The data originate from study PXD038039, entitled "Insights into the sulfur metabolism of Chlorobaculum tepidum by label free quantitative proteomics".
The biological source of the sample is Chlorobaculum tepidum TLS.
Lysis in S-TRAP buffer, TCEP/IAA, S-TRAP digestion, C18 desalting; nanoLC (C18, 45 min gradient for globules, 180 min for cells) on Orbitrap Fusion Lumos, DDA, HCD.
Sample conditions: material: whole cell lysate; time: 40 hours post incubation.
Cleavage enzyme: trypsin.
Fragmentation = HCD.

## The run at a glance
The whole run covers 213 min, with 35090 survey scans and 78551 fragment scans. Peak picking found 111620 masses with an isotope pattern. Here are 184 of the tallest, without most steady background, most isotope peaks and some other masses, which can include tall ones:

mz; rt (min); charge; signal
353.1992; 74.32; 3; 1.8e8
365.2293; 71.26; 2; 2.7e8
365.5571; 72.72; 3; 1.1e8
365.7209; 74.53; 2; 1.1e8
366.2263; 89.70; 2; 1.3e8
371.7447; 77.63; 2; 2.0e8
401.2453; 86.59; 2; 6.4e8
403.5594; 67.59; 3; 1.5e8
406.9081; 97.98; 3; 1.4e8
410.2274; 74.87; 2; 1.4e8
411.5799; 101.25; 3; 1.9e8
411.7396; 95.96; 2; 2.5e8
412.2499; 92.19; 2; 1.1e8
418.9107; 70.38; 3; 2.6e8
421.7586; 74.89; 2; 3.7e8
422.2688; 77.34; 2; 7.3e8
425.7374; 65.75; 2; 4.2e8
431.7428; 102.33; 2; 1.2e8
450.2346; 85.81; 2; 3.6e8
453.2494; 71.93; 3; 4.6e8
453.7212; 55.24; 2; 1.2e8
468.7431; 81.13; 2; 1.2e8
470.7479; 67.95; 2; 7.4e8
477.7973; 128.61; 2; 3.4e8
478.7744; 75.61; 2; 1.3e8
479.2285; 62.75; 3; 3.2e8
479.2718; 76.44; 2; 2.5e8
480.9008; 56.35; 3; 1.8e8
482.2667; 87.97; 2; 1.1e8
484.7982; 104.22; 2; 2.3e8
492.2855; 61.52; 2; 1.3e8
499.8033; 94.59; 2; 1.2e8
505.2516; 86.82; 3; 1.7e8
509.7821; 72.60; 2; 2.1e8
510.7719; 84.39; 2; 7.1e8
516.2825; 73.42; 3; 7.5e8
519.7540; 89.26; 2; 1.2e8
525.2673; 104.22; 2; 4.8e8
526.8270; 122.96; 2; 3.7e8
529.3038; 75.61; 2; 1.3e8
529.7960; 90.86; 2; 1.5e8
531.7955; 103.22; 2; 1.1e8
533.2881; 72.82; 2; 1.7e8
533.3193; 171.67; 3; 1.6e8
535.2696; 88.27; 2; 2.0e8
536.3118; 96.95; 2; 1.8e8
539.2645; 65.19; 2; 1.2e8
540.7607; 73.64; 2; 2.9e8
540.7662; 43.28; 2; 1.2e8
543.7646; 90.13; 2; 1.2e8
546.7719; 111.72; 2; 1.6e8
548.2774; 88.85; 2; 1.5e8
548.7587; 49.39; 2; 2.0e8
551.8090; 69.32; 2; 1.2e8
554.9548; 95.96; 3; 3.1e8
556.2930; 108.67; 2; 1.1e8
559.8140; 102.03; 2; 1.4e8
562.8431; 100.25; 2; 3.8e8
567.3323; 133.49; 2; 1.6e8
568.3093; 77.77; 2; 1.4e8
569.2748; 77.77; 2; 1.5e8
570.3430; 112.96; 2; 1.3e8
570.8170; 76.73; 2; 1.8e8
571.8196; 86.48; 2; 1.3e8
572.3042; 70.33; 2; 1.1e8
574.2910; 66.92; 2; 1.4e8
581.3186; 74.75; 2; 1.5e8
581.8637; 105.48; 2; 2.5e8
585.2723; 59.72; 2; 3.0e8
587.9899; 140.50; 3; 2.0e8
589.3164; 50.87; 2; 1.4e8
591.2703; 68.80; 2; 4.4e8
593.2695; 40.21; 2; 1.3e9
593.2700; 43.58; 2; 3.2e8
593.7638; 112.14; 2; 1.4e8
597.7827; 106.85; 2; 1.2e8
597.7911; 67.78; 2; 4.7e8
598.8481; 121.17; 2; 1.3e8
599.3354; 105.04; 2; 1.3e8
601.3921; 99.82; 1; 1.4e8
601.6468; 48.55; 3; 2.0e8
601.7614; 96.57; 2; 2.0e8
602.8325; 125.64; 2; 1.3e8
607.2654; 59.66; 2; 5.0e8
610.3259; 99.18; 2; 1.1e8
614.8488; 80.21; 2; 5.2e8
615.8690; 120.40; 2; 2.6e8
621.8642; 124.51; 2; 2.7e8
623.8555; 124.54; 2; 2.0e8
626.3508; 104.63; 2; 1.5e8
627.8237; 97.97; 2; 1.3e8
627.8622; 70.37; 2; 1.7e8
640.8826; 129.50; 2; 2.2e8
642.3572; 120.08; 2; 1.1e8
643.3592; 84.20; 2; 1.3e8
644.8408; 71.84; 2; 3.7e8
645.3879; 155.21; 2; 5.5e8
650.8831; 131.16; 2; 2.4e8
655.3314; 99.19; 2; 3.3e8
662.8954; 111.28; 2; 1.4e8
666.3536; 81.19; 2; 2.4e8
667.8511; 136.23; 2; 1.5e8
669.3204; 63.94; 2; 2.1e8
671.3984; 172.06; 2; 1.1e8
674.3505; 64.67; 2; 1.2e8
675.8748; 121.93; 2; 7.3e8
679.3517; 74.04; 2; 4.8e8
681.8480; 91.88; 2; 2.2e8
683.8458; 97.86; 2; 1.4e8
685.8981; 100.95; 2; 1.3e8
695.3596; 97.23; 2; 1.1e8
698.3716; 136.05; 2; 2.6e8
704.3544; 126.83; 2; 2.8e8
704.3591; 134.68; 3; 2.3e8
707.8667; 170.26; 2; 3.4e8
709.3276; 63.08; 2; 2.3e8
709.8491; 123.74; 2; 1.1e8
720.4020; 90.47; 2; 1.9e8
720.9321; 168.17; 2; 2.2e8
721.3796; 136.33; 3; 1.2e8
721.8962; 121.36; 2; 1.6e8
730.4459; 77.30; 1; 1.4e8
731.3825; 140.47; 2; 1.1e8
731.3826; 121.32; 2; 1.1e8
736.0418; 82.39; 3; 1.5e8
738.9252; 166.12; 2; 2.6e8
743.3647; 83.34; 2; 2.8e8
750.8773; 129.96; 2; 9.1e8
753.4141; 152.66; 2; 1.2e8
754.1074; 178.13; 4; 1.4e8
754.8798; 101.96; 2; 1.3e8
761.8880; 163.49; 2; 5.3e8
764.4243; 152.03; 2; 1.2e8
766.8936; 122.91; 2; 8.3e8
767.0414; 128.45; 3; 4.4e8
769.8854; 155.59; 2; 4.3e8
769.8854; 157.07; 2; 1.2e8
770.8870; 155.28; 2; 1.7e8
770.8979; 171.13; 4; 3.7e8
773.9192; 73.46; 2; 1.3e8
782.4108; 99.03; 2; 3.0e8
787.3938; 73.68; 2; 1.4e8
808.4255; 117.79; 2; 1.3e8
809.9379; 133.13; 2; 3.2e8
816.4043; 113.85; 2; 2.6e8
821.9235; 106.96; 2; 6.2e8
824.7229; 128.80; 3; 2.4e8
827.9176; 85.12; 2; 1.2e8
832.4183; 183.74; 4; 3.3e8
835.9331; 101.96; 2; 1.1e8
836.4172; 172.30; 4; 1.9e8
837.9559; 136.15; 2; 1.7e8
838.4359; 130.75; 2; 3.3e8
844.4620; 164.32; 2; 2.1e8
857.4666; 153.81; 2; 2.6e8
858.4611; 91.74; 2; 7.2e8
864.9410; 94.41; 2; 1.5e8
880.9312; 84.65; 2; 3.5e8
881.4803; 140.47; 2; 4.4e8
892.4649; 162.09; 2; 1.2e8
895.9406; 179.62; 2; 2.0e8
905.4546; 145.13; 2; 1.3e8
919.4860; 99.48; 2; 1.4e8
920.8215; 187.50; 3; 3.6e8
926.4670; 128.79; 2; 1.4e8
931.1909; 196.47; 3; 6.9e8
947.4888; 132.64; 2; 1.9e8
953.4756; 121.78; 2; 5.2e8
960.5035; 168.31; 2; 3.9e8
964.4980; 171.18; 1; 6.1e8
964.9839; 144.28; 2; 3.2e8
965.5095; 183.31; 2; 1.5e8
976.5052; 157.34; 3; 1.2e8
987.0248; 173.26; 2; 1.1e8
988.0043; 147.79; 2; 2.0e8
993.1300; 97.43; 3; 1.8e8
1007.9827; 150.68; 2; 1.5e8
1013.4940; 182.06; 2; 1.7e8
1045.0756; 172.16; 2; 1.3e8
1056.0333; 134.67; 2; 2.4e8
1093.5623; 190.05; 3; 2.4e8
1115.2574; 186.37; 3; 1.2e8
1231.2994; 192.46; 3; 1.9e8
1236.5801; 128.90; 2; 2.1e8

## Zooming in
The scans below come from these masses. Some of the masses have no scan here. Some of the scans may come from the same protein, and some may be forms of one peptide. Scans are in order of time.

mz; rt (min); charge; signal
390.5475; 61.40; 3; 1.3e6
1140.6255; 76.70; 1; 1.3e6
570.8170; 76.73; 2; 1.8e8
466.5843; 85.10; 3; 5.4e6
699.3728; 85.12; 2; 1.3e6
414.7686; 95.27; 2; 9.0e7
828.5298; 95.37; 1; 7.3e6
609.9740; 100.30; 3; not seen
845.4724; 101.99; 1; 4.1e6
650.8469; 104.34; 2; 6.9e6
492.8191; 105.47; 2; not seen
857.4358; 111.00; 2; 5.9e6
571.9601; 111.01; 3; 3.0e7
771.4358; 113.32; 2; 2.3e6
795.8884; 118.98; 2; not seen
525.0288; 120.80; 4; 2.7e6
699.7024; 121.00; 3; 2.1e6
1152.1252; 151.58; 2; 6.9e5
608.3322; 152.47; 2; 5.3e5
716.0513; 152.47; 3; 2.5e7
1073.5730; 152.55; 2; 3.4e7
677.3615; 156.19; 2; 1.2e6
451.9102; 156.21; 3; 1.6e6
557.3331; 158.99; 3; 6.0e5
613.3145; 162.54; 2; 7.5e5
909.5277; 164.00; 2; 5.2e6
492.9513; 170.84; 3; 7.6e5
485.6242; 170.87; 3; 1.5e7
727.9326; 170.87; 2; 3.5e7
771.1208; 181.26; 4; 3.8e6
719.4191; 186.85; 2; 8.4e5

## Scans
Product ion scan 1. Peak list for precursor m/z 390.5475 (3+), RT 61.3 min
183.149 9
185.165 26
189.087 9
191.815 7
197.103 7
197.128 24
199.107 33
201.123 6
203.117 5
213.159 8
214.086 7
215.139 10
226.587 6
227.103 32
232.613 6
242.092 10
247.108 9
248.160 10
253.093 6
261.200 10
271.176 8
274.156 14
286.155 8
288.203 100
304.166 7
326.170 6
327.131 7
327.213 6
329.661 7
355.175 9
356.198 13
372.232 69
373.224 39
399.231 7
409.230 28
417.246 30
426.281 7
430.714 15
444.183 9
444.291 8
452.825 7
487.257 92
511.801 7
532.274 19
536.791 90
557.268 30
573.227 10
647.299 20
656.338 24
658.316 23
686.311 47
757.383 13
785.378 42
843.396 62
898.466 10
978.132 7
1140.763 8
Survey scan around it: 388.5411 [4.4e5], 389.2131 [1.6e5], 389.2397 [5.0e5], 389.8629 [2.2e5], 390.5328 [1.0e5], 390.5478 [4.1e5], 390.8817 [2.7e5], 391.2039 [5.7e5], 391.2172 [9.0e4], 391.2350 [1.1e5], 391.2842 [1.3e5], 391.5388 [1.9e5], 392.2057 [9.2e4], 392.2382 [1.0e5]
Sequences that fit:
1) PVIGRDDEIR, near certain, 99%
Labelled peaks:
185.165,internal VI-CO
197.128,b2
213.159,internal VI
271.176,y2-NH3
288.203,y2
327.213,internal IGR
399.231,y3-H2O
417.246,y3
426.281,internal VIGR
430.714,y7²⁺
444.183,internal GRDD
487.257,y8²⁺
532.274,y4
536.791,y9²⁺
647.299,y5
843.396,y7-NH3

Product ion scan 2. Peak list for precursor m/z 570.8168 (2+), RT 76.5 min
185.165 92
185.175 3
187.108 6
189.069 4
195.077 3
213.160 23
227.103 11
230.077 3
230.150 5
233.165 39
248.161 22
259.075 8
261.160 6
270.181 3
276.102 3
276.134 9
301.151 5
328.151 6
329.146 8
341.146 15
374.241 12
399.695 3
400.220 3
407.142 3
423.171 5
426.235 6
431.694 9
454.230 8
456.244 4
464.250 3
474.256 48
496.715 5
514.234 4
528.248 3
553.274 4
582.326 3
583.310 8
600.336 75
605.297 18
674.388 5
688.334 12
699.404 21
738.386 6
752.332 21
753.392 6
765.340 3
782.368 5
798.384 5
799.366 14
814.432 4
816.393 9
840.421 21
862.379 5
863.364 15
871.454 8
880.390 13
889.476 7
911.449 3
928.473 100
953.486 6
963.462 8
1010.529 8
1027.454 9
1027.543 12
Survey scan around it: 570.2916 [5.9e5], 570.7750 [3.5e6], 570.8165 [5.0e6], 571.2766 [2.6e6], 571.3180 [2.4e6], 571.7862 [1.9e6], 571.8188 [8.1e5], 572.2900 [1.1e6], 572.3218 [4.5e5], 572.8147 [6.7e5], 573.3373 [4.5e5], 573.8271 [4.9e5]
Sequences that fit:
1) IVGGDVPENLK, near certain, 99%
Labelled peaks:
185.165,a2
213.160,b2
227.103,internal PE
230.077,internal GGD
270.181,b3
329.146,internal VGGD
341.146,internal PEN
374.241,y3
454.230,internal PENL
582.326,y5-H2O
583.310,y5-NH3
600.336,y5
699.404,y6
814.432,y7
871.454,y8
911.449,y9-NH3
928.473,y9
1027.543,y10
Another precursor seems to contribute: IFQM[Oxidation]MPETK [z=2] - y2 248.161, b2 261.160, y4 474.256, y5 605.297, y6 752.332, y7 880.390, y8 1027.454

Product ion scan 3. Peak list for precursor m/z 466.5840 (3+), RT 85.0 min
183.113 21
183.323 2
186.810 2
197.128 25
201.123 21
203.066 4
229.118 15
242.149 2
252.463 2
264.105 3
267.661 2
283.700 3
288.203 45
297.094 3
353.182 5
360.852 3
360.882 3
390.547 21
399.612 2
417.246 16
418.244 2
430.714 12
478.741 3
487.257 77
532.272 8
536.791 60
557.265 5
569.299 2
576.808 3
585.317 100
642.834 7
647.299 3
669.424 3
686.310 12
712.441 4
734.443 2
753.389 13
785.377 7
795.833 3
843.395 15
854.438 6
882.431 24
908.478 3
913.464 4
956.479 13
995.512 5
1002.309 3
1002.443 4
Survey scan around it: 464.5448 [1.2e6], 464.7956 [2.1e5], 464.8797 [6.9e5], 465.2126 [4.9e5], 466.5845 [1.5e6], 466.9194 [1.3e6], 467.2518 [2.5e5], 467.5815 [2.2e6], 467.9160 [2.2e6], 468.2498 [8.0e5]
Compared with scan 1, this peptide measures about 228.11 Da heavier. Shared peaks include scan 1's y2, y3, y4, y5, y7²⁺, y8²⁺ and y9²⁺.
Sequences that fit:
1) LDPVIGRDDEIR, near certain, 99%
Labelled peaks:
197.128,internal PV
201.123,a2
229.118,b2
288.203,y2
390.547,y10³⁺
417.246,y3
430.714,y7²⁺
478.741,y8-NH3²⁺
487.257,y8²⁺
532.272,y4
536.791,y9²⁺
576.808,y10-NH3²⁺
585.317,y10²⁺
642.834,y11²⁺
647.299,y5
843.395,y7-NH3
956.479,y8-NH3

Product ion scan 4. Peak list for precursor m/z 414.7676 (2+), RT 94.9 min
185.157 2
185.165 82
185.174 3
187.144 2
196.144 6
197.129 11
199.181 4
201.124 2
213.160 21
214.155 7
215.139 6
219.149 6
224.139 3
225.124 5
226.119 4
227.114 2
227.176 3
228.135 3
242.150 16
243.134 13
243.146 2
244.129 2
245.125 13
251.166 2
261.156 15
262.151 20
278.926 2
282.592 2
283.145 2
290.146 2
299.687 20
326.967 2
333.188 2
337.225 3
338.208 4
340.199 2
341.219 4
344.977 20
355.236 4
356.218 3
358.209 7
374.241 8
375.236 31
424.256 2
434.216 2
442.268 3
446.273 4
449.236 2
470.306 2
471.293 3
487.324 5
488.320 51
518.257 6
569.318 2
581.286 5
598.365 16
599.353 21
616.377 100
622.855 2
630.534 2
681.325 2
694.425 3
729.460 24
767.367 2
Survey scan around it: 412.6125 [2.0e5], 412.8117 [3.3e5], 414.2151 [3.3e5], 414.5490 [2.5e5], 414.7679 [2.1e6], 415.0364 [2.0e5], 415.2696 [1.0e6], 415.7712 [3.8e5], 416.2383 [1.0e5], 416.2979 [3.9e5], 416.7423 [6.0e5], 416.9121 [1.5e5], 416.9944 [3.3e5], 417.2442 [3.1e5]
Sequences that fit:
1) VLQILSR, near certain, 99%
Labelled peaks:
185.165,a2
199.181,internal IL-CO
201.124,internal LS
213.160,b2
214.155,internal LQ-CO
227.176,internal IL
242.150,internal LQ
245.125,y2-NH3
262.151,y2
299.687,y5-H2O²⁺
341.219,b3
355.236,internal LQI
358.209,y3-NH3
375.236,y3
442.268,internal QILS
470.306,y4-H2O
471.293,y4-NH3
488.320,y4
598.365,y5-H2O
599.353,y5-NH3
616.377,y5
729.460,y6

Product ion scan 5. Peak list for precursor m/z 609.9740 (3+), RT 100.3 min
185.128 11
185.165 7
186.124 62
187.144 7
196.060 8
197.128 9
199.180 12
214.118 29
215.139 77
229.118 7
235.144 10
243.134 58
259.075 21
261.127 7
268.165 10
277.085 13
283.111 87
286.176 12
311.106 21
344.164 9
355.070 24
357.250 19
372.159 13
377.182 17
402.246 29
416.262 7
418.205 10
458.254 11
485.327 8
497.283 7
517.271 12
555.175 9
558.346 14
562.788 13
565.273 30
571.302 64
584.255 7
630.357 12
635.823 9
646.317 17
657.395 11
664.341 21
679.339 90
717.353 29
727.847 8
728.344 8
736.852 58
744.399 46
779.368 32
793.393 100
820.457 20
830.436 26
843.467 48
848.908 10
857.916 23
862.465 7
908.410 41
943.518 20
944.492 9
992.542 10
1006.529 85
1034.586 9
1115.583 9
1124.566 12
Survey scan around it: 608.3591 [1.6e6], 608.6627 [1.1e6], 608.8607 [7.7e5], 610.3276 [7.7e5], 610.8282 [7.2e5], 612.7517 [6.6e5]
Sequences that fit:
1) LEIDSEPEELDRINR, near certain, 99%
Labelled peaks:
215.139,a2
243.134,b2
402.246,y3
458.254,y7²⁺
558.346,y4
562.788,y9-NH3²⁺
571.302,y9²⁺
584.255,internal PEELD
635.823,y10²⁺
679.339,y11²⁺
727.847,y12-H2O²⁺
728.344,y12-NH3²⁺
736.852,y12²⁺
793.393,y13²⁺
848.908,y14-H2O²⁺
857.916,y14²⁺
1124.566,y9-NH3
Another precursor seems to contribute: NVYVNLDGVAR [z=2] - b2 214.118, b3 377.182, y5 517.271, y6 630.357, y7 744.399, y8 843.467, y9 1006.529

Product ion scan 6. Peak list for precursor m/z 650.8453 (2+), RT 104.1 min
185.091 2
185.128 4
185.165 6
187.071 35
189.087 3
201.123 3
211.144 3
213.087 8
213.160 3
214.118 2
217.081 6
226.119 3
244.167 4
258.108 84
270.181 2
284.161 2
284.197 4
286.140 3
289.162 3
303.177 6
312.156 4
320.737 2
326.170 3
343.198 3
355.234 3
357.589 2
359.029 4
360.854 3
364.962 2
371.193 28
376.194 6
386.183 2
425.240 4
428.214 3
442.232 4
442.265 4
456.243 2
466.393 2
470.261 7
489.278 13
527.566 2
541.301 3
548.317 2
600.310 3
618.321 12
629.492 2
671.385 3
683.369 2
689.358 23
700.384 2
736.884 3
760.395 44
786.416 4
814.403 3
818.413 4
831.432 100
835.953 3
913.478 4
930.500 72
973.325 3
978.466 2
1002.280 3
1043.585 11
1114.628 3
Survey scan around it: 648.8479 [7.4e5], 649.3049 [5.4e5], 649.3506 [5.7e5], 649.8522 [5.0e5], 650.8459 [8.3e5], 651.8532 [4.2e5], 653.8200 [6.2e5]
Sequences that fit:
1) DAALVAAAELSNR, near certain, 99%
Labelled peaks:
185.128,internal AL
185.165,internal LV-CO
187.071,b2
201.123,internal LS
213.160,internal LV
214.118,internal AAA
258.108,b3
284.197,internal ALV
289.162,y2
343.198,a4
355.234,internal AALV
371.193,b4
376.194,y3
442.265,a5
470.261,b5
489.278,y4
541.301,b6
600.310,y5-H2O
618.321,y5
683.369,b8
689.358,y6
760.395,y7
814.403,y8-NH3
831.432,y8
913.478,y9-NH3
930.500,y9
1043.585,y10
1114.628,y11

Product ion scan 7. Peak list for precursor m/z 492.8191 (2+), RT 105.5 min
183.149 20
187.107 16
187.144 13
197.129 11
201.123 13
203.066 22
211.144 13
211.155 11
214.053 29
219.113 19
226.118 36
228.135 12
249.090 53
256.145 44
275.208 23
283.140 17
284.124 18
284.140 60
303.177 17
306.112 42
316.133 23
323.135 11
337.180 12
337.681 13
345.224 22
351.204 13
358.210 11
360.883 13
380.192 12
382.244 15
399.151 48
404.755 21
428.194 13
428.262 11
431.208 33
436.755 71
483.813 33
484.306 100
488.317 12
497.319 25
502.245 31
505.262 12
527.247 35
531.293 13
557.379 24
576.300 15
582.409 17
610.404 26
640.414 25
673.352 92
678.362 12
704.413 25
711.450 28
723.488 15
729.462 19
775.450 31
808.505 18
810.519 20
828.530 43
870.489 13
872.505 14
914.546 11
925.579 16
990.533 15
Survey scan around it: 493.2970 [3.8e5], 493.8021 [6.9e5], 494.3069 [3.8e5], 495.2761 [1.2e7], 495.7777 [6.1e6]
Relative to scan 4, this peptide measures about 156.10 Da heavier. The peaks in common include that scan's y4 and y6. Shifted by that mass: that scan's b3 to 497.319 (b4 here).
Sequences that fit:
1) RVLQILSR, near certain, 99%
Labelled peaks:
358.210,y3-NH3
483.813,p-H2O²⁺
484.306,p-NH3²⁺
488.317,y4
497.319,b4
582.409,a5
610.404,b5
711.450,y6-H2O
723.488,b6
729.462,y6
810.519,b7
828.530,y7

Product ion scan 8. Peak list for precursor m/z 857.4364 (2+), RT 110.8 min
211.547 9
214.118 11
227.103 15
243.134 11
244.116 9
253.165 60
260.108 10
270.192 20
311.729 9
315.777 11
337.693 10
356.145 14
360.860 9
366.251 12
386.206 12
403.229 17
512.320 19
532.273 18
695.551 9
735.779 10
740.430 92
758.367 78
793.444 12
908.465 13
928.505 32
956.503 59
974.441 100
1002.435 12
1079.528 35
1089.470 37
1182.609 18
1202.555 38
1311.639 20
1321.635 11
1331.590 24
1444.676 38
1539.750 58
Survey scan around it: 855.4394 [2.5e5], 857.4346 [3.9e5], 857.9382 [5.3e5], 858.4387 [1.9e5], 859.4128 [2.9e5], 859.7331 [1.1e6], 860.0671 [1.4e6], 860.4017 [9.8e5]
Sequences that fit:
1) LRLEIDSEPEELDR, near certain, 99%
Labelled peaks:
227.103,internal EP
243.134,internal LE
253.165,b2-NH3
270.192,b2
356.145,internal EPE
366.251,b3-NH3
386.206,y3-NH3
403.229,y3
512.320,b4
532.273,y4
740.430,b6
758.367,y6
928.505,a8
956.503,b8
974.441,y8
1089.470,y9
1182.609,b10
1202.555,y10
1311.639,b11
1331.590,y11
1444.676,y12
1539.750,b13

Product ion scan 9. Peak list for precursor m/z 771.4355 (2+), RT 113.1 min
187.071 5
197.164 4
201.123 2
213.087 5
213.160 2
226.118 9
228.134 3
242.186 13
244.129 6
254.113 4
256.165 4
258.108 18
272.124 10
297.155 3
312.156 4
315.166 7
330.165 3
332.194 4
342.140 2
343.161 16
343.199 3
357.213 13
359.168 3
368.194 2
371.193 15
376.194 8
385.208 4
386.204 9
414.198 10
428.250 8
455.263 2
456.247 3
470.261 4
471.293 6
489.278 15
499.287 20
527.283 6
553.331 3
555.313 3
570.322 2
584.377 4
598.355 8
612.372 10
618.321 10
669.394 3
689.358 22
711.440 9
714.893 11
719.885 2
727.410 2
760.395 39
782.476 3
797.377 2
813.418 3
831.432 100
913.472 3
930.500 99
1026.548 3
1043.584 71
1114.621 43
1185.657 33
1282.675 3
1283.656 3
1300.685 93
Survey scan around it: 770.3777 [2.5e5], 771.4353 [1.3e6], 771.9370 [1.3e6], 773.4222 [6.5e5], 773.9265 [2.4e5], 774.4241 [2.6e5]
Against scan 6, the neutral mass is about 241.18 Da heavier. Recurring here: scan 6's y4, y5, y6, y7, y8, y9, y10 and y11. Moved by the same mass: that scan's b2 to 428.250 (b4 here), b3 to 499.287 (b5 here), b4 to 612.372 (b6 here), b5 to 711.440 (b7 here), b6 to 782.476 (b8 here).
Sequences that fit:
1) IKDAALVAAAELSNR, near certain, 99%
Labelled peaks:
187.071,internal DA
201.123,internal LS
213.160,internal LV
242.186,b2
244.129,internal KD
254.113,internal AAE-H2O
256.165,internal AAL
258.108,internal DAA
272.124,internal AAE
312.156,internal ELS-H2O
315.166,internal KDA
330.165,internal ELS
343.161,internal AAAE
357.213,b3
359.168,y3-NH3
371.193,internal DAAL
376.194,y3
385.208,internal AAEL
386.204,internal KDAA
428.250,b4
471.293,a5
489.278,y4
499.287,b5
584.377,a6
612.372,b6
618.321,y5
689.358,y6
711.440,b7
714.893,y14²⁺
760.395,y7
782.476,b8
813.418,y8-H2O
831.432,y8
913.472,y9-NH3
930.500,y9
1026.548,y10-NH3
1043.584,y10
1114.621,y11
1185.657,y12
1282.675,y13-H2O
1283.656,y13-NH3
1300.685,y13

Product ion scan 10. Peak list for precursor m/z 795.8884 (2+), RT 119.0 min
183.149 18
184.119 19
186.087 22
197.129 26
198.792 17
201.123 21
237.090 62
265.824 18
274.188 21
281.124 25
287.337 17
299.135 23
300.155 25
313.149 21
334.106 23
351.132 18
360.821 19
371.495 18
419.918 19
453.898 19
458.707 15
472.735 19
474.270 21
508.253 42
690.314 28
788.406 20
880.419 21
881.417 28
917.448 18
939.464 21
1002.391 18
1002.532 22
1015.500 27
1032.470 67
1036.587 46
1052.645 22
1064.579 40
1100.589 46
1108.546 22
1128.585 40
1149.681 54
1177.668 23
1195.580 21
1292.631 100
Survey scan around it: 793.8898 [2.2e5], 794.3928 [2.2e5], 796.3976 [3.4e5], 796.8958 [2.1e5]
Sequences that fit: no reliable match
Several fragments fit a peptide of similar m/z: LGEFIDNLANENSR [z=2] - b3 300.155, y6 690.314, y8 917.448, y9 1032.470, y11 1292.631

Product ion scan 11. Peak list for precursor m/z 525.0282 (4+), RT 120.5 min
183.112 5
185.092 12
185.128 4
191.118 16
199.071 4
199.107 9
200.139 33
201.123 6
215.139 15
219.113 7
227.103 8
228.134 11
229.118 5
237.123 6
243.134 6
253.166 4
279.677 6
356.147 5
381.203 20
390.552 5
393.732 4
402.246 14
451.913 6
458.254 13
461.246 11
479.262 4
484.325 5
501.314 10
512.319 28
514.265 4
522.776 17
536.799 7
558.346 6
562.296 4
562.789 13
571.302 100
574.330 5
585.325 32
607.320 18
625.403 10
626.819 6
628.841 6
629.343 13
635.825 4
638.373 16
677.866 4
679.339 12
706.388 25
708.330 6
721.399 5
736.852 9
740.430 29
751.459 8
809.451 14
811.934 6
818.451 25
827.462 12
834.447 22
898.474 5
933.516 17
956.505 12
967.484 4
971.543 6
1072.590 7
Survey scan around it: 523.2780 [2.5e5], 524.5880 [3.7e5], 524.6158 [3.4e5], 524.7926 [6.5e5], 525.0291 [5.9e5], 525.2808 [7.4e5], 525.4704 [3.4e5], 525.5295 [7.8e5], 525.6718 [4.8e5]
Against scan 5, the neutral mass is about 269.18 Da heavier. Recurring here: that scan's y3, y4, y7²⁺, y9²⁺, y10²⁺, y11²⁺ and y12²⁺. Shifted by that mass: scan 5's b2 to 512.319 (b4 here).
Sequences that fit:
1) LRLEIDSEPEELDRINR, near certain, 99%
Labelled peaks:
199.107,internal EP-CO
201.123,internal ID-CO
227.103,internal EP
229.118,internal ID
243.134,internal LE
253.166,b2-NH3
279.677,y4²⁺
356.147,internal EPE
381.203,y9³⁺
393.732,y6²⁺
402.246,y3
458.254,y7²⁺
484.325,a4
512.319,b4
514.265,y8-NH3²⁺
522.776,y8²⁺
558.346,y4
562.296,y9-H2O²⁺
562.789,y9-NH3²⁺
571.302,y9²⁺
625.403,b5
626.819,y10-H2O²⁺
635.825,y10²⁺
679.339,y11²⁺
736.852,y12²⁺
740.430,b6
809.451,b7-H2O
827.462,b7
898.474,y7-NH3
956.505,b8
Another precursor seems to contribute: NILEHVQVP [z=2] - y2 215.139, b2 228.134, b5 607.320, b6 706.388, b7 834.447, b8 933.516

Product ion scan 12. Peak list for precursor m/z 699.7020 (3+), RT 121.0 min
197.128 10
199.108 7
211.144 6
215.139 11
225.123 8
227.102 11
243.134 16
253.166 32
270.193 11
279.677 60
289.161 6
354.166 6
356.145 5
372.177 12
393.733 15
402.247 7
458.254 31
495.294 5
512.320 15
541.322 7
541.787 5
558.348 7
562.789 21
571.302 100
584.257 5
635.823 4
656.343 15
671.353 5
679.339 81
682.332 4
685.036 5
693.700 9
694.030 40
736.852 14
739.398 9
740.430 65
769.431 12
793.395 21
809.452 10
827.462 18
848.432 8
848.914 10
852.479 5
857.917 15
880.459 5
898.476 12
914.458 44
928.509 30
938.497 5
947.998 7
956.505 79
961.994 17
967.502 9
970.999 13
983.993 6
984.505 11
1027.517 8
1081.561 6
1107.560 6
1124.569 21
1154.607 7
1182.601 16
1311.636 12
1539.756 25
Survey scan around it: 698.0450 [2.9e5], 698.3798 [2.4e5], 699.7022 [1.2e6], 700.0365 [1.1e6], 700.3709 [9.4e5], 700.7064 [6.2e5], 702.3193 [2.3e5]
Same neutral mass as scan 11, at another charge. Recurring here: scan 11's y4, y4²⁺, y6²⁺, y7²⁺, y9²⁺, y10²⁺, y11²⁺ and y12²⁺.
Sequences that fit:
1) LRLEIDSEPEELDRINR, near certain, 99%
Labelled peaks:
199.108,internal EP-CO
215.139,internal LE-CO
225.123,internal LE-H2O
227.102,internal EP
243.134,internal LE
253.166,b2-NH3
270.193,b2
279.677,y4²⁺
289.161,y2
354.166,internal EEL-H2O
356.145,internal EPE
372.177,internal EEL
393.733,y6²⁺
402.247,y3
458.254,y7²⁺
495.294,b4-NH3
512.320,b4
541.322,y4-NH3
558.348,y4
562.789,y9-NH3²⁺
571.302,y9²⁺
584.257,internal PEELD
635.823,y10²⁺
656.343,y5-NH3
679.339,y11²⁺
693.700,p-H2O³⁺
694.030,p-NH3³⁺
736.852,y12²⁺
740.430,b6
769.431,y6-NH3
793.395,y13²⁺
809.452,b7-H2O
827.462,b7
848.432,b14²⁺
848.914,y14-H2O²⁺
857.917,y14²⁺
898.476,y7-NH3
914.458,y15²⁺
928.509,a8
938.497,b8-H2O
956.505,b8
961.994,b16²⁺
983.993,y16-NH3²⁺
1027.517,y8-NH3
1124.569,y9-NH3
1154.607,a10
1182.601,b10
1311.636,b11
1539.756,b13

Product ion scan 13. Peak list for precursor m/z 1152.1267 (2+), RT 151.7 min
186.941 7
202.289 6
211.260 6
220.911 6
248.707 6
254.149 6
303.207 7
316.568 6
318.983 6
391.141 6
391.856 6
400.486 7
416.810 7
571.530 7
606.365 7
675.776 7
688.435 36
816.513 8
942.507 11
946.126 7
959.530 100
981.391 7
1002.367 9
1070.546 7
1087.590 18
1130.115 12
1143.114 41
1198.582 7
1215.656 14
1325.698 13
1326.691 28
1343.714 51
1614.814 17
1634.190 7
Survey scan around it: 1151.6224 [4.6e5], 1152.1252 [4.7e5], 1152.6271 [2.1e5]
Sequences that fit:
1) RFQTVIVDQPSVEDTVSILR with an M+1 precursor, toss-up, 60%
2) another sequence or form, toss-up, 40%
Labelled peaks:
688.435,y6
942.507,b8-NH3
959.530,b8
1087.590,b9
1143.114,p-NH3²⁺
1215.656,y11
1325.698,y12-H2O
1326.691,y12-NH3
1343.714,y12
1614.814,b14

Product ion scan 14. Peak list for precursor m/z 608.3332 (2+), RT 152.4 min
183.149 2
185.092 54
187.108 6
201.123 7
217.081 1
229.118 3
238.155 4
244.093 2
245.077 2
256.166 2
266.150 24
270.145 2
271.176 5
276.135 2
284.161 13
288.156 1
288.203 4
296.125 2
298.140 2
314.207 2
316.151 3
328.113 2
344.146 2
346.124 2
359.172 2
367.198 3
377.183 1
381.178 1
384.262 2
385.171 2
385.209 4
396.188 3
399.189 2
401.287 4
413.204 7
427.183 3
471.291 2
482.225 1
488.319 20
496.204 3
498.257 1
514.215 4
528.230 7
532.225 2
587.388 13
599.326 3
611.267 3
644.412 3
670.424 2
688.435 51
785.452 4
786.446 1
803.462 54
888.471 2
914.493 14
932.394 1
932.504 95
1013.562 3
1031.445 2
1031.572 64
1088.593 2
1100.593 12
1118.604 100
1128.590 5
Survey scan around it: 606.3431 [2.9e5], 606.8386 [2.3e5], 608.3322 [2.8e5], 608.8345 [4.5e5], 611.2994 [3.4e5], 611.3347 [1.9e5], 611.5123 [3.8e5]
Sequences that fit:
1) PSVEDTVSILR, near certain, 99%
Labelled peaks:
185.092,b2
187.108,internal SV
201.123,internal TV
217.081,internal DT
229.118,internal VE
245.077,internal ED
256.166,a3
266.150,b3-H2O
270.145,internal TVS-H2O
271.176,y2-NH3
284.161,b3
288.156,internal TVS
288.203,y2
298.140,internal SVE-H2O
314.207,internal SIL
316.151,internal SVE
328.113,internal EDT-H2O
344.146,internal VED
346.124,internal EDT
384.262,y3-NH3
385.209,a4
401.287,y3
413.204,b4
471.291,y4-NH3
488.319,y4
528.230,b5
587.388,y5
599.326,p-H2O²⁺
611.267,b6-H2O
670.424,y6-H2O
688.435,y6
785.452,y7-H2O
803.462,y7
914.493,y8-H2O
932.504,y8
1013.562,y9-H2O
1031.572,y9
1100.593,y10-H2O
1118.604,y10

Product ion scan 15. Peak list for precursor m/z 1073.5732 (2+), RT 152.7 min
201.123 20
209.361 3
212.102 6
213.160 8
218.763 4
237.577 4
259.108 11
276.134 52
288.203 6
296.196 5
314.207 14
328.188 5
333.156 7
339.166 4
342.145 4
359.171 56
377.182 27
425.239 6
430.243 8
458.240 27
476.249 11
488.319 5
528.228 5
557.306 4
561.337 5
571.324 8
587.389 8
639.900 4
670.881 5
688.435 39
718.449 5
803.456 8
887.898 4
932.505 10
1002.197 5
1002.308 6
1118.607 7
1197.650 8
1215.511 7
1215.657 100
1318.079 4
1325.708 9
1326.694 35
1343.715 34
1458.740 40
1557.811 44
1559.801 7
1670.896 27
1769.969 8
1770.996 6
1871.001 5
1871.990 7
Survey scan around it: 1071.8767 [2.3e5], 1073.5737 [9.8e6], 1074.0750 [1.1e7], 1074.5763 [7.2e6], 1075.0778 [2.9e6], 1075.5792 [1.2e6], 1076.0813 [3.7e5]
Compared with scan 14, this peptide measures about 930.48 Da heavier. Recurring here: scan 14's y2, y4, y5, y6, y7, y8 and y10.
Sequences that fit:
1) FQTVIVDQPSVEDTVSILR, near certain, 99%
Labelled peaks:
201.123,internal TV
213.160,internal VI
259.108,b2-NH3
276.134,b2
288.203,y2
296.196,internal TVI-H2O
314.207,internal TVI
328.188,internal IVD
359.171,b3-H2O
377.182,b3
458.240,b4-H2O
476.249,b4
488.319,y4
528.228,internal PSVED
571.324,b5-H2O
587.389,y5
688.435,y6
803.456,y7
932.505,y8
1118.607,y10
1197.650,y11-H2O
1215.657,y11
1325.708,y12-H2O
1326.694,y12-NH3
1343.715,y12
1458.740,y13
1557.811,y14
1670.896,y15
1769.969,y16
1871.001,y17
1871.990,y17 13C

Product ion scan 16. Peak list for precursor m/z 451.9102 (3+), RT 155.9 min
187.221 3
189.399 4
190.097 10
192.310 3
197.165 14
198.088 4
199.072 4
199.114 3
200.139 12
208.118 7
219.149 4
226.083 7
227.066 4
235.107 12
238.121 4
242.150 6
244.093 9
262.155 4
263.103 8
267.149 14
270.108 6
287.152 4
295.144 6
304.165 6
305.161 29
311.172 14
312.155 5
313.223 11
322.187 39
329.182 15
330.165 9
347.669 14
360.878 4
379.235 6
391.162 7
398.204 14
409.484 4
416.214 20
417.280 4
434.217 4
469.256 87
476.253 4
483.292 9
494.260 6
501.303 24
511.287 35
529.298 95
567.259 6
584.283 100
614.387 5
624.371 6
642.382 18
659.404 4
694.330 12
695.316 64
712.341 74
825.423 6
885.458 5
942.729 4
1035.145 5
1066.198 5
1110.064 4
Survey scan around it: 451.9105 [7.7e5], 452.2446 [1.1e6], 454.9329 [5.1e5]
Sequences that fit:
1) KAESLLQDFFR, near certain, 99%
Labelled peaks:
200.139,b2
235.107,internal DF-CO
242.150,internal LQ
244.093,internal QD
263.103,internal DF
267.149,internal FF-CO
295.144,internal FF
305.161,y2-NH3
311.172,b3-H2O
312.155,b3-NH3
322.187,y2
329.182,b3
330.165,internal ESL
347.669,y5-H2O²⁺
391.162,internal QDF
398.204,b4-H2O
416.214,b4
469.256,y3
501.303,a5
511.287,b5-H2O
529.298,b5
567.259,y4-NH3
584.283,y4
614.387,a6
624.371,b6-H2O
642.382,b6
694.330,y5-H2O
695.316,y5-NH3
712.341,y5
825.423,y6

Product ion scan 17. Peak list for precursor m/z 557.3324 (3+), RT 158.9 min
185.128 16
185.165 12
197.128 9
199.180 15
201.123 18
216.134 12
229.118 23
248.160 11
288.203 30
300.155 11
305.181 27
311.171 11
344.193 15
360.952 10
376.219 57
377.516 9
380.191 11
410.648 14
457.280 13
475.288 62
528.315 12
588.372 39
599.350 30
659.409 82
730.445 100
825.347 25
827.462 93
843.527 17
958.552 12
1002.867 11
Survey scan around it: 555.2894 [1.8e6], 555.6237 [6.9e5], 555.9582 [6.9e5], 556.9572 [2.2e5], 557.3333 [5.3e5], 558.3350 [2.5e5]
Sequences that fit:
1) SKQIAALDIAALVAGTK, near certain, 99%
Labelled peaks:
185.128,internal IA
201.123,internal LD-CO
216.134,b2
229.118,internal LD
248.160,y2
300.155,internal ALD
305.181,y3
344.193,b3
376.219,y4
457.280,b4
475.288,y5
528.315,b5
588.372,y6
599.350,b6
659.409,y7
730.445,y8
827.462,b8
843.527,y9
958.552,y10

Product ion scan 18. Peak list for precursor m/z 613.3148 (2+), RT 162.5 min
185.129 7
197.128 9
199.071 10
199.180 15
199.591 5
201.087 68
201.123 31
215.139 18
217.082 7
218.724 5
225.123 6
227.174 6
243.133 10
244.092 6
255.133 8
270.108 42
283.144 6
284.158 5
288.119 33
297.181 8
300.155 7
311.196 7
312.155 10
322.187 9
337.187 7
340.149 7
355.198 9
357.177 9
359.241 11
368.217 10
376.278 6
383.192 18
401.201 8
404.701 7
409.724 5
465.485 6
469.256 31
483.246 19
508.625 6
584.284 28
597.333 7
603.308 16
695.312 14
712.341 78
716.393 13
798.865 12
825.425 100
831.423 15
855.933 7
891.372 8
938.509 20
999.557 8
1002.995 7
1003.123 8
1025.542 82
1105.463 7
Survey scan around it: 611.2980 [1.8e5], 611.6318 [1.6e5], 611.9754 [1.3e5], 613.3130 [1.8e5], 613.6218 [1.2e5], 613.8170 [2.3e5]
Compared with scan 16, this peptide measures about 128.09 Da lighter. The peaks in common include scan 16's y2, y3, y4, y5 and y6. Shifted by that mass: that scan's b3 to 201.087 (b2 here), b4 to 288.119 (b3 here), b5 to 401.201 (b4 here).
Sequences that fit:
1) AESLLQDFFR, near certain, 99%
Labelled peaks:
199.071,internal ES-H2O
199.180,internal LL-CO
201.087,b2
201.123,internal SL
217.082,internal ES
227.174,internal LL
244.092,internal QD
270.108,b3-H2O
288.119,b3
322.187,y2
357.177,internal LQD
383.192,b4-H2O
401.201,b4
404.701,y6-NH3²⁺
469.256,y3
584.284,y4
695.312,y5-NH3
712.341,y5
825.425,y6
938.509,y7
1025.542,y8

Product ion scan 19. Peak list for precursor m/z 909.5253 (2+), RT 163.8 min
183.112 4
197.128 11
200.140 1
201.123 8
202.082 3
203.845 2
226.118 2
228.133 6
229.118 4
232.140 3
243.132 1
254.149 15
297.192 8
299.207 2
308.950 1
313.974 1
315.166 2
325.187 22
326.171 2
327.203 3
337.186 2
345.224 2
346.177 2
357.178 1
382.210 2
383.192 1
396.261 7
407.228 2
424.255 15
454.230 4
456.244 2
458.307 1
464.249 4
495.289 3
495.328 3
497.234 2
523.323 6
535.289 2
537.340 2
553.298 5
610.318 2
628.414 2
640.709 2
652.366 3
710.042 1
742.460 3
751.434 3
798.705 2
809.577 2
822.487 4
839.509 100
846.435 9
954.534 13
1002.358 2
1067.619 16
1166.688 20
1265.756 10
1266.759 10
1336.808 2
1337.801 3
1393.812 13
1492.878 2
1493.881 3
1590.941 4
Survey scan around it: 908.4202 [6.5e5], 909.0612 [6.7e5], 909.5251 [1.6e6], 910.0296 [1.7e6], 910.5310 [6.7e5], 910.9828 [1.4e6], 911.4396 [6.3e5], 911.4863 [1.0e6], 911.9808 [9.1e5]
Sequences that fit:
1) EVPVGAVVLDPNGLIIGR, near certain, 99%
Labelled peaks:
197.128,internal VP
201.123,a2
228.133,internal VGA
229.118,b2
232.140,y2
254.149,internal PVG
325.187,internal PVGA
326.171,b3
327.203,internal VGAV
345.224,y3
382.210,internal PNGL
407.228,b4-H2O
424.255,internal PVGAV
458.307,y4
464.249,b5-H2O
495.289,internal PNGLI
523.323,internal PVGAVV
535.289,b6-H2O
553.298,b6
628.414,y6
652.366,b7
742.460,y7
751.434,b8
822.487,y8-NH3
839.509,y8
954.534,y9
1067.619,y10
1166.688,y11
1265.756,y12
1266.759,y12 13C
1393.812,y14
1492.878,y15
1493.881,y15 13C

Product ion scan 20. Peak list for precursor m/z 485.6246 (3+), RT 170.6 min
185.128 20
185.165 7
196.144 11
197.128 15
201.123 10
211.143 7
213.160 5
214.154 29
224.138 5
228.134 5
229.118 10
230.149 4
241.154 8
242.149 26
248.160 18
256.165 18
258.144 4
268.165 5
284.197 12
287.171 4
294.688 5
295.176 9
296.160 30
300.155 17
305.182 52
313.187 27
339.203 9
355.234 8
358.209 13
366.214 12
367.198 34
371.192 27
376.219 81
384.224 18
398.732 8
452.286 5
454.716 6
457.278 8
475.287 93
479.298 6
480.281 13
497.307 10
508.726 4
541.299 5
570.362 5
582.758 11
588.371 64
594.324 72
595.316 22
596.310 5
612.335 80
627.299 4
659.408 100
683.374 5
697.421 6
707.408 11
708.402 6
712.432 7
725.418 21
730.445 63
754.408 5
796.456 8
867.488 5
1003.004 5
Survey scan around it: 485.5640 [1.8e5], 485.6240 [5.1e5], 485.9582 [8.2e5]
Against scan 17, this peptide measures about 215.12 Da lighter. The peaks in common include scan 17's y2, y3, y4, y5, y6, y7 and y8. Shifted by that mass: that scan's b4 to 242.149 (b2 here), b5 to 313.187 (b3 here), b6 to 384.224 (b4 here), b8 to 612.335 (b6 here).
Sequences that fit:
1) QIAALDIAALVAGTK, near certain, 99%
Labelled peaks:
185.128,internal IA
185.165,internal LV-CO
201.123,internal LD-CO
213.160,internal LV
214.154,a2
224.138,b2-H2O
228.134,internal VAG
229.118,internal LD
230.149,y2-H2O
242.149,b2
248.160,y2
256.165,internal IAA
284.197,internal ALV
287.171,y3-H2O
294.688,y6²⁺
295.176,b3-H2O
296.160,b3-NH3
300.155,internal ALD
305.182,y3
313.187,b3
355.234,internal AALV
358.209,y4-H2O
366.214,b4-H2O
367.198,b4-NH3
371.192,internal AALD
376.219,y4
384.224,b4
457.278,y5-H2O
475.287,y5
479.298,b5-H2O
480.281,b5-NH3
497.307,b5
570.362,y6-H2O
588.371,y6
594.324,b6-H2O
612.335,b6
659.408,y7
697.421,a7
707.408,b7-H2O
712.432,y8-H2O
725.418,b7
730.445,y8
796.456,b8
867.488,b9

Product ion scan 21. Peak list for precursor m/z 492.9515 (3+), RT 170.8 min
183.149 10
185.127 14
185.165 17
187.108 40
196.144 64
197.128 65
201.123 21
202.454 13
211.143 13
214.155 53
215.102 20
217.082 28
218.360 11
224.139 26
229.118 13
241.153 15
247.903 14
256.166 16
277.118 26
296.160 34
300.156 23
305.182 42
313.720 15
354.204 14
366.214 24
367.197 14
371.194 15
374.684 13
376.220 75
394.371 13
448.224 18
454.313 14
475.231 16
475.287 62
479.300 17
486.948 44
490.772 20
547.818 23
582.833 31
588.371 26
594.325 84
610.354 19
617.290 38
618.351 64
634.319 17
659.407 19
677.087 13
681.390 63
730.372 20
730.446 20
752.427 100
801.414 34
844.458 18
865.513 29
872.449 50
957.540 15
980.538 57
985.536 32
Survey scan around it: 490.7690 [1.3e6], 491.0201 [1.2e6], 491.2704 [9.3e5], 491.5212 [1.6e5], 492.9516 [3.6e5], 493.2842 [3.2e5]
Compared with scan 20, this peptide measures about 21.98 Da heavier. Shared peaks include that scan's y3, y4, y5, y6, y7 and y8. Shifted by that mass: that scan's b6 to 634.319.
Sequences that fit:
1) QIAALDIAALVAGTK, carrying a sodium ion in place of a proton (+21.982 Da) at an undetermined site, very likely, 90%
Labelled peaks:
185.127,internal IA
214.155,a2
224.139,b2-H2O
256.166,internal IAA
296.160,b3-NH3
305.182,y3
366.214,b4-H2O
367.197,b4-NH3
376.220,y4
475.287,y5
479.300,b5-H2O
486.948,p-H2O³⁺
490.772,y10²⁺
582.833,y12²⁺
588.371,y6
617.290,b6-NH3
618.351,y13²⁺
634.319,b6
659.407,y7
730.372,b7-NH3
730.446,y8
801.414,b8-NH3
872.449,b9-NH3
980.538,y10
985.536,b10-NH3

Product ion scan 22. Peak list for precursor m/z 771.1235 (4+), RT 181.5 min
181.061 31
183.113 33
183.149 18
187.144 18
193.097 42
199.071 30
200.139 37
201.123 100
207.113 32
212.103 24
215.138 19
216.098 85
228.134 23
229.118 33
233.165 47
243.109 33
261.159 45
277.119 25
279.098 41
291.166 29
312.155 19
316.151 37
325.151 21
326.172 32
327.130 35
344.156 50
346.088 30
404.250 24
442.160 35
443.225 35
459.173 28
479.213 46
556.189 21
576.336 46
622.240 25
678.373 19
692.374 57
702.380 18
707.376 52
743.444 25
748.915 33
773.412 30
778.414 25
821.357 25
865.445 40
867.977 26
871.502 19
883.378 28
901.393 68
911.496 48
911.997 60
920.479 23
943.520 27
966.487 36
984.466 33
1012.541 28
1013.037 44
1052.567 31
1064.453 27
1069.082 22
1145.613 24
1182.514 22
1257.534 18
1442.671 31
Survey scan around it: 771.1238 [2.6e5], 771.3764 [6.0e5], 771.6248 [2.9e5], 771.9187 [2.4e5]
Sequences that fit:
1) GYNQVETLSDATAHAEMIALTSAMATIGSK, toss-up, 60%
2) another sequence or form, toss-up, 40%
Labelled peaks:
193.097,a2
291.166,y3
404.250,y4
576.336,y6
707.376,y7
778.414,y8
865.445,y9
901.393,b17-NH3²⁺
966.487,y10

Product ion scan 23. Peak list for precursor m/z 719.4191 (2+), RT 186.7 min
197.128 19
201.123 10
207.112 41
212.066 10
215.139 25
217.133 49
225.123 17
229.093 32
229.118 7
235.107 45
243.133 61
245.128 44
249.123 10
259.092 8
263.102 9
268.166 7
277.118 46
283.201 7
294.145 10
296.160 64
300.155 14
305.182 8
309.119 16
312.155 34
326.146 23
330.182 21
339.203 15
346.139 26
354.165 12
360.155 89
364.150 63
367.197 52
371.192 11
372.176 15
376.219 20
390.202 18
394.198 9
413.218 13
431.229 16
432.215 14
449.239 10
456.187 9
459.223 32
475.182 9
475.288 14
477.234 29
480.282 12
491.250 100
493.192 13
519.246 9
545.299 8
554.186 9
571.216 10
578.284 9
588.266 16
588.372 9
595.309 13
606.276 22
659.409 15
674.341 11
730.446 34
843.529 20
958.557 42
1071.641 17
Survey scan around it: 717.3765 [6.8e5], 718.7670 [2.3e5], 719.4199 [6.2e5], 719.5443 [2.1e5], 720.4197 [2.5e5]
Compared with scan 20, the neutral mass is about 17.03 Da lighter. Recurring here: scan 20's y3, y4, y5, y6, y7 and y8. Shifted by that mass: scan 20's b2 to 225.123, b3 to 296.160, b4 to 367.197, b5 to 480.282, b6 to 595.309.
Sequences that fit:
1) [Gln->pyro-Glu]-QIAALDIAALVAGTK, near certain, 99%
Labelled peaks:
197.128,a2
207.112,b2-H2O
225.123,b2
268.166,a3
296.160,b3
300.155,internal ALD
305.182,y3
339.203,a4
367.197,b4
371.192,internal AALD
376.219,y4
475.288,y5
480.282,b5
578.284,b6-NH3
588.372,y6
595.309,b6
659.409,y7
730.446,y8
843.529,y9
958.557,y10
1071.641,y11

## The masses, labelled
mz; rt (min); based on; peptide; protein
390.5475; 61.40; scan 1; PVIGRDDEIR; clpB2
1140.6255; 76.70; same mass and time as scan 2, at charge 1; IVGGDVPENLK; clpB2
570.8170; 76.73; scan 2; IVGGDVPENLK; clpB2
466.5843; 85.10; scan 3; LDPVIGRDDEIR; clpB2
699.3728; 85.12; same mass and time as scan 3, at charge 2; LDPVIGRDDEIR; clpB2
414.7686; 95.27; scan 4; VLQILSR; clpB2
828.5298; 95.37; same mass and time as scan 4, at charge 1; VLQILSR; clpB2
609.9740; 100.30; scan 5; LEIDSEPEELDRINR; clpB2
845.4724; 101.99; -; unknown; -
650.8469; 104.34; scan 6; DAALVAAAELSNR; clpB2
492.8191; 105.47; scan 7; RVLQILSR; clpB2
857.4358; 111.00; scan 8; LRLEIDSEPEELDR; clpB2
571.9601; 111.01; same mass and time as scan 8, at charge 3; LRLEIDSEPEELDR; clpB2
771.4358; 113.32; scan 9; IKDAALVAAAELSNR; clpB2
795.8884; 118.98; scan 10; unknown; -
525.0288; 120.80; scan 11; LRLEIDSEPEELDRINR; clpB2
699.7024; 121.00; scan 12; LRLEIDSEPEELDRINR; clpB2
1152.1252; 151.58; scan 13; RFQTVIVDQPSVEDTVSILR with an M+1 precursor (uncertain); clpB2, if the peptide is right
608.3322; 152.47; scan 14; PSVEDTVSILR; clpB2
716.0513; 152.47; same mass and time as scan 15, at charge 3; FQTVIVDQPSVEDTVSILR; clpB2
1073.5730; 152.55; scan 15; FQTVIVDQPSVEDTVSILR; clpB2
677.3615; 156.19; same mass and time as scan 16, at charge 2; KAESLLQDFFR; tadA
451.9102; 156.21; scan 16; KAESLLQDFFR; tadA
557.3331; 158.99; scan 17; SKQIAALDIAALVAGTK; clpB2
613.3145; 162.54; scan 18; AESLLQDFFR; tadA
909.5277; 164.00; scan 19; EVPVGAVVLDPNGLIIGR; tadA
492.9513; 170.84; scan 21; QIAALDIAALVAGTK plus a sodium ion in place of a proton (+21.982 Da), site not determined; clpB2
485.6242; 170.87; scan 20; QIAALDIAALVAGTK; clpB2
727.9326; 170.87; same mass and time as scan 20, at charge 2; QIAALDIAALVAGTK; clpB2
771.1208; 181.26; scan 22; GYNQVETLSDATAHAEMIALTSAMATIGSK (uncertain); tadA, if the peptide is right
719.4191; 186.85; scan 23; [Gln->pyro-Glu]-QIAALDIAALVAGTK; clpB2

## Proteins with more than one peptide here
- Scans 1, 2, 3, 4, 5, 6, 7, 8, 9, 11, 12, 14, 15, 17, 20, 21 and 23: 14 peptides of Probable chaperone protein ClpB 2 (clpB2, Q8KA87). These scans cover residues 180-199, 226-253, 336-354, 368-382 and 404-420 of its 442 residues. Scan 13 may belong here too.
- Scans 16, 18 and 19: 3 peptides of tRNA-specific adenosine deaminase (tadA, Q8KFE6). These scans cover residues 23-40 and 137-147 of its 152 residues. Scan 22 may belong here too.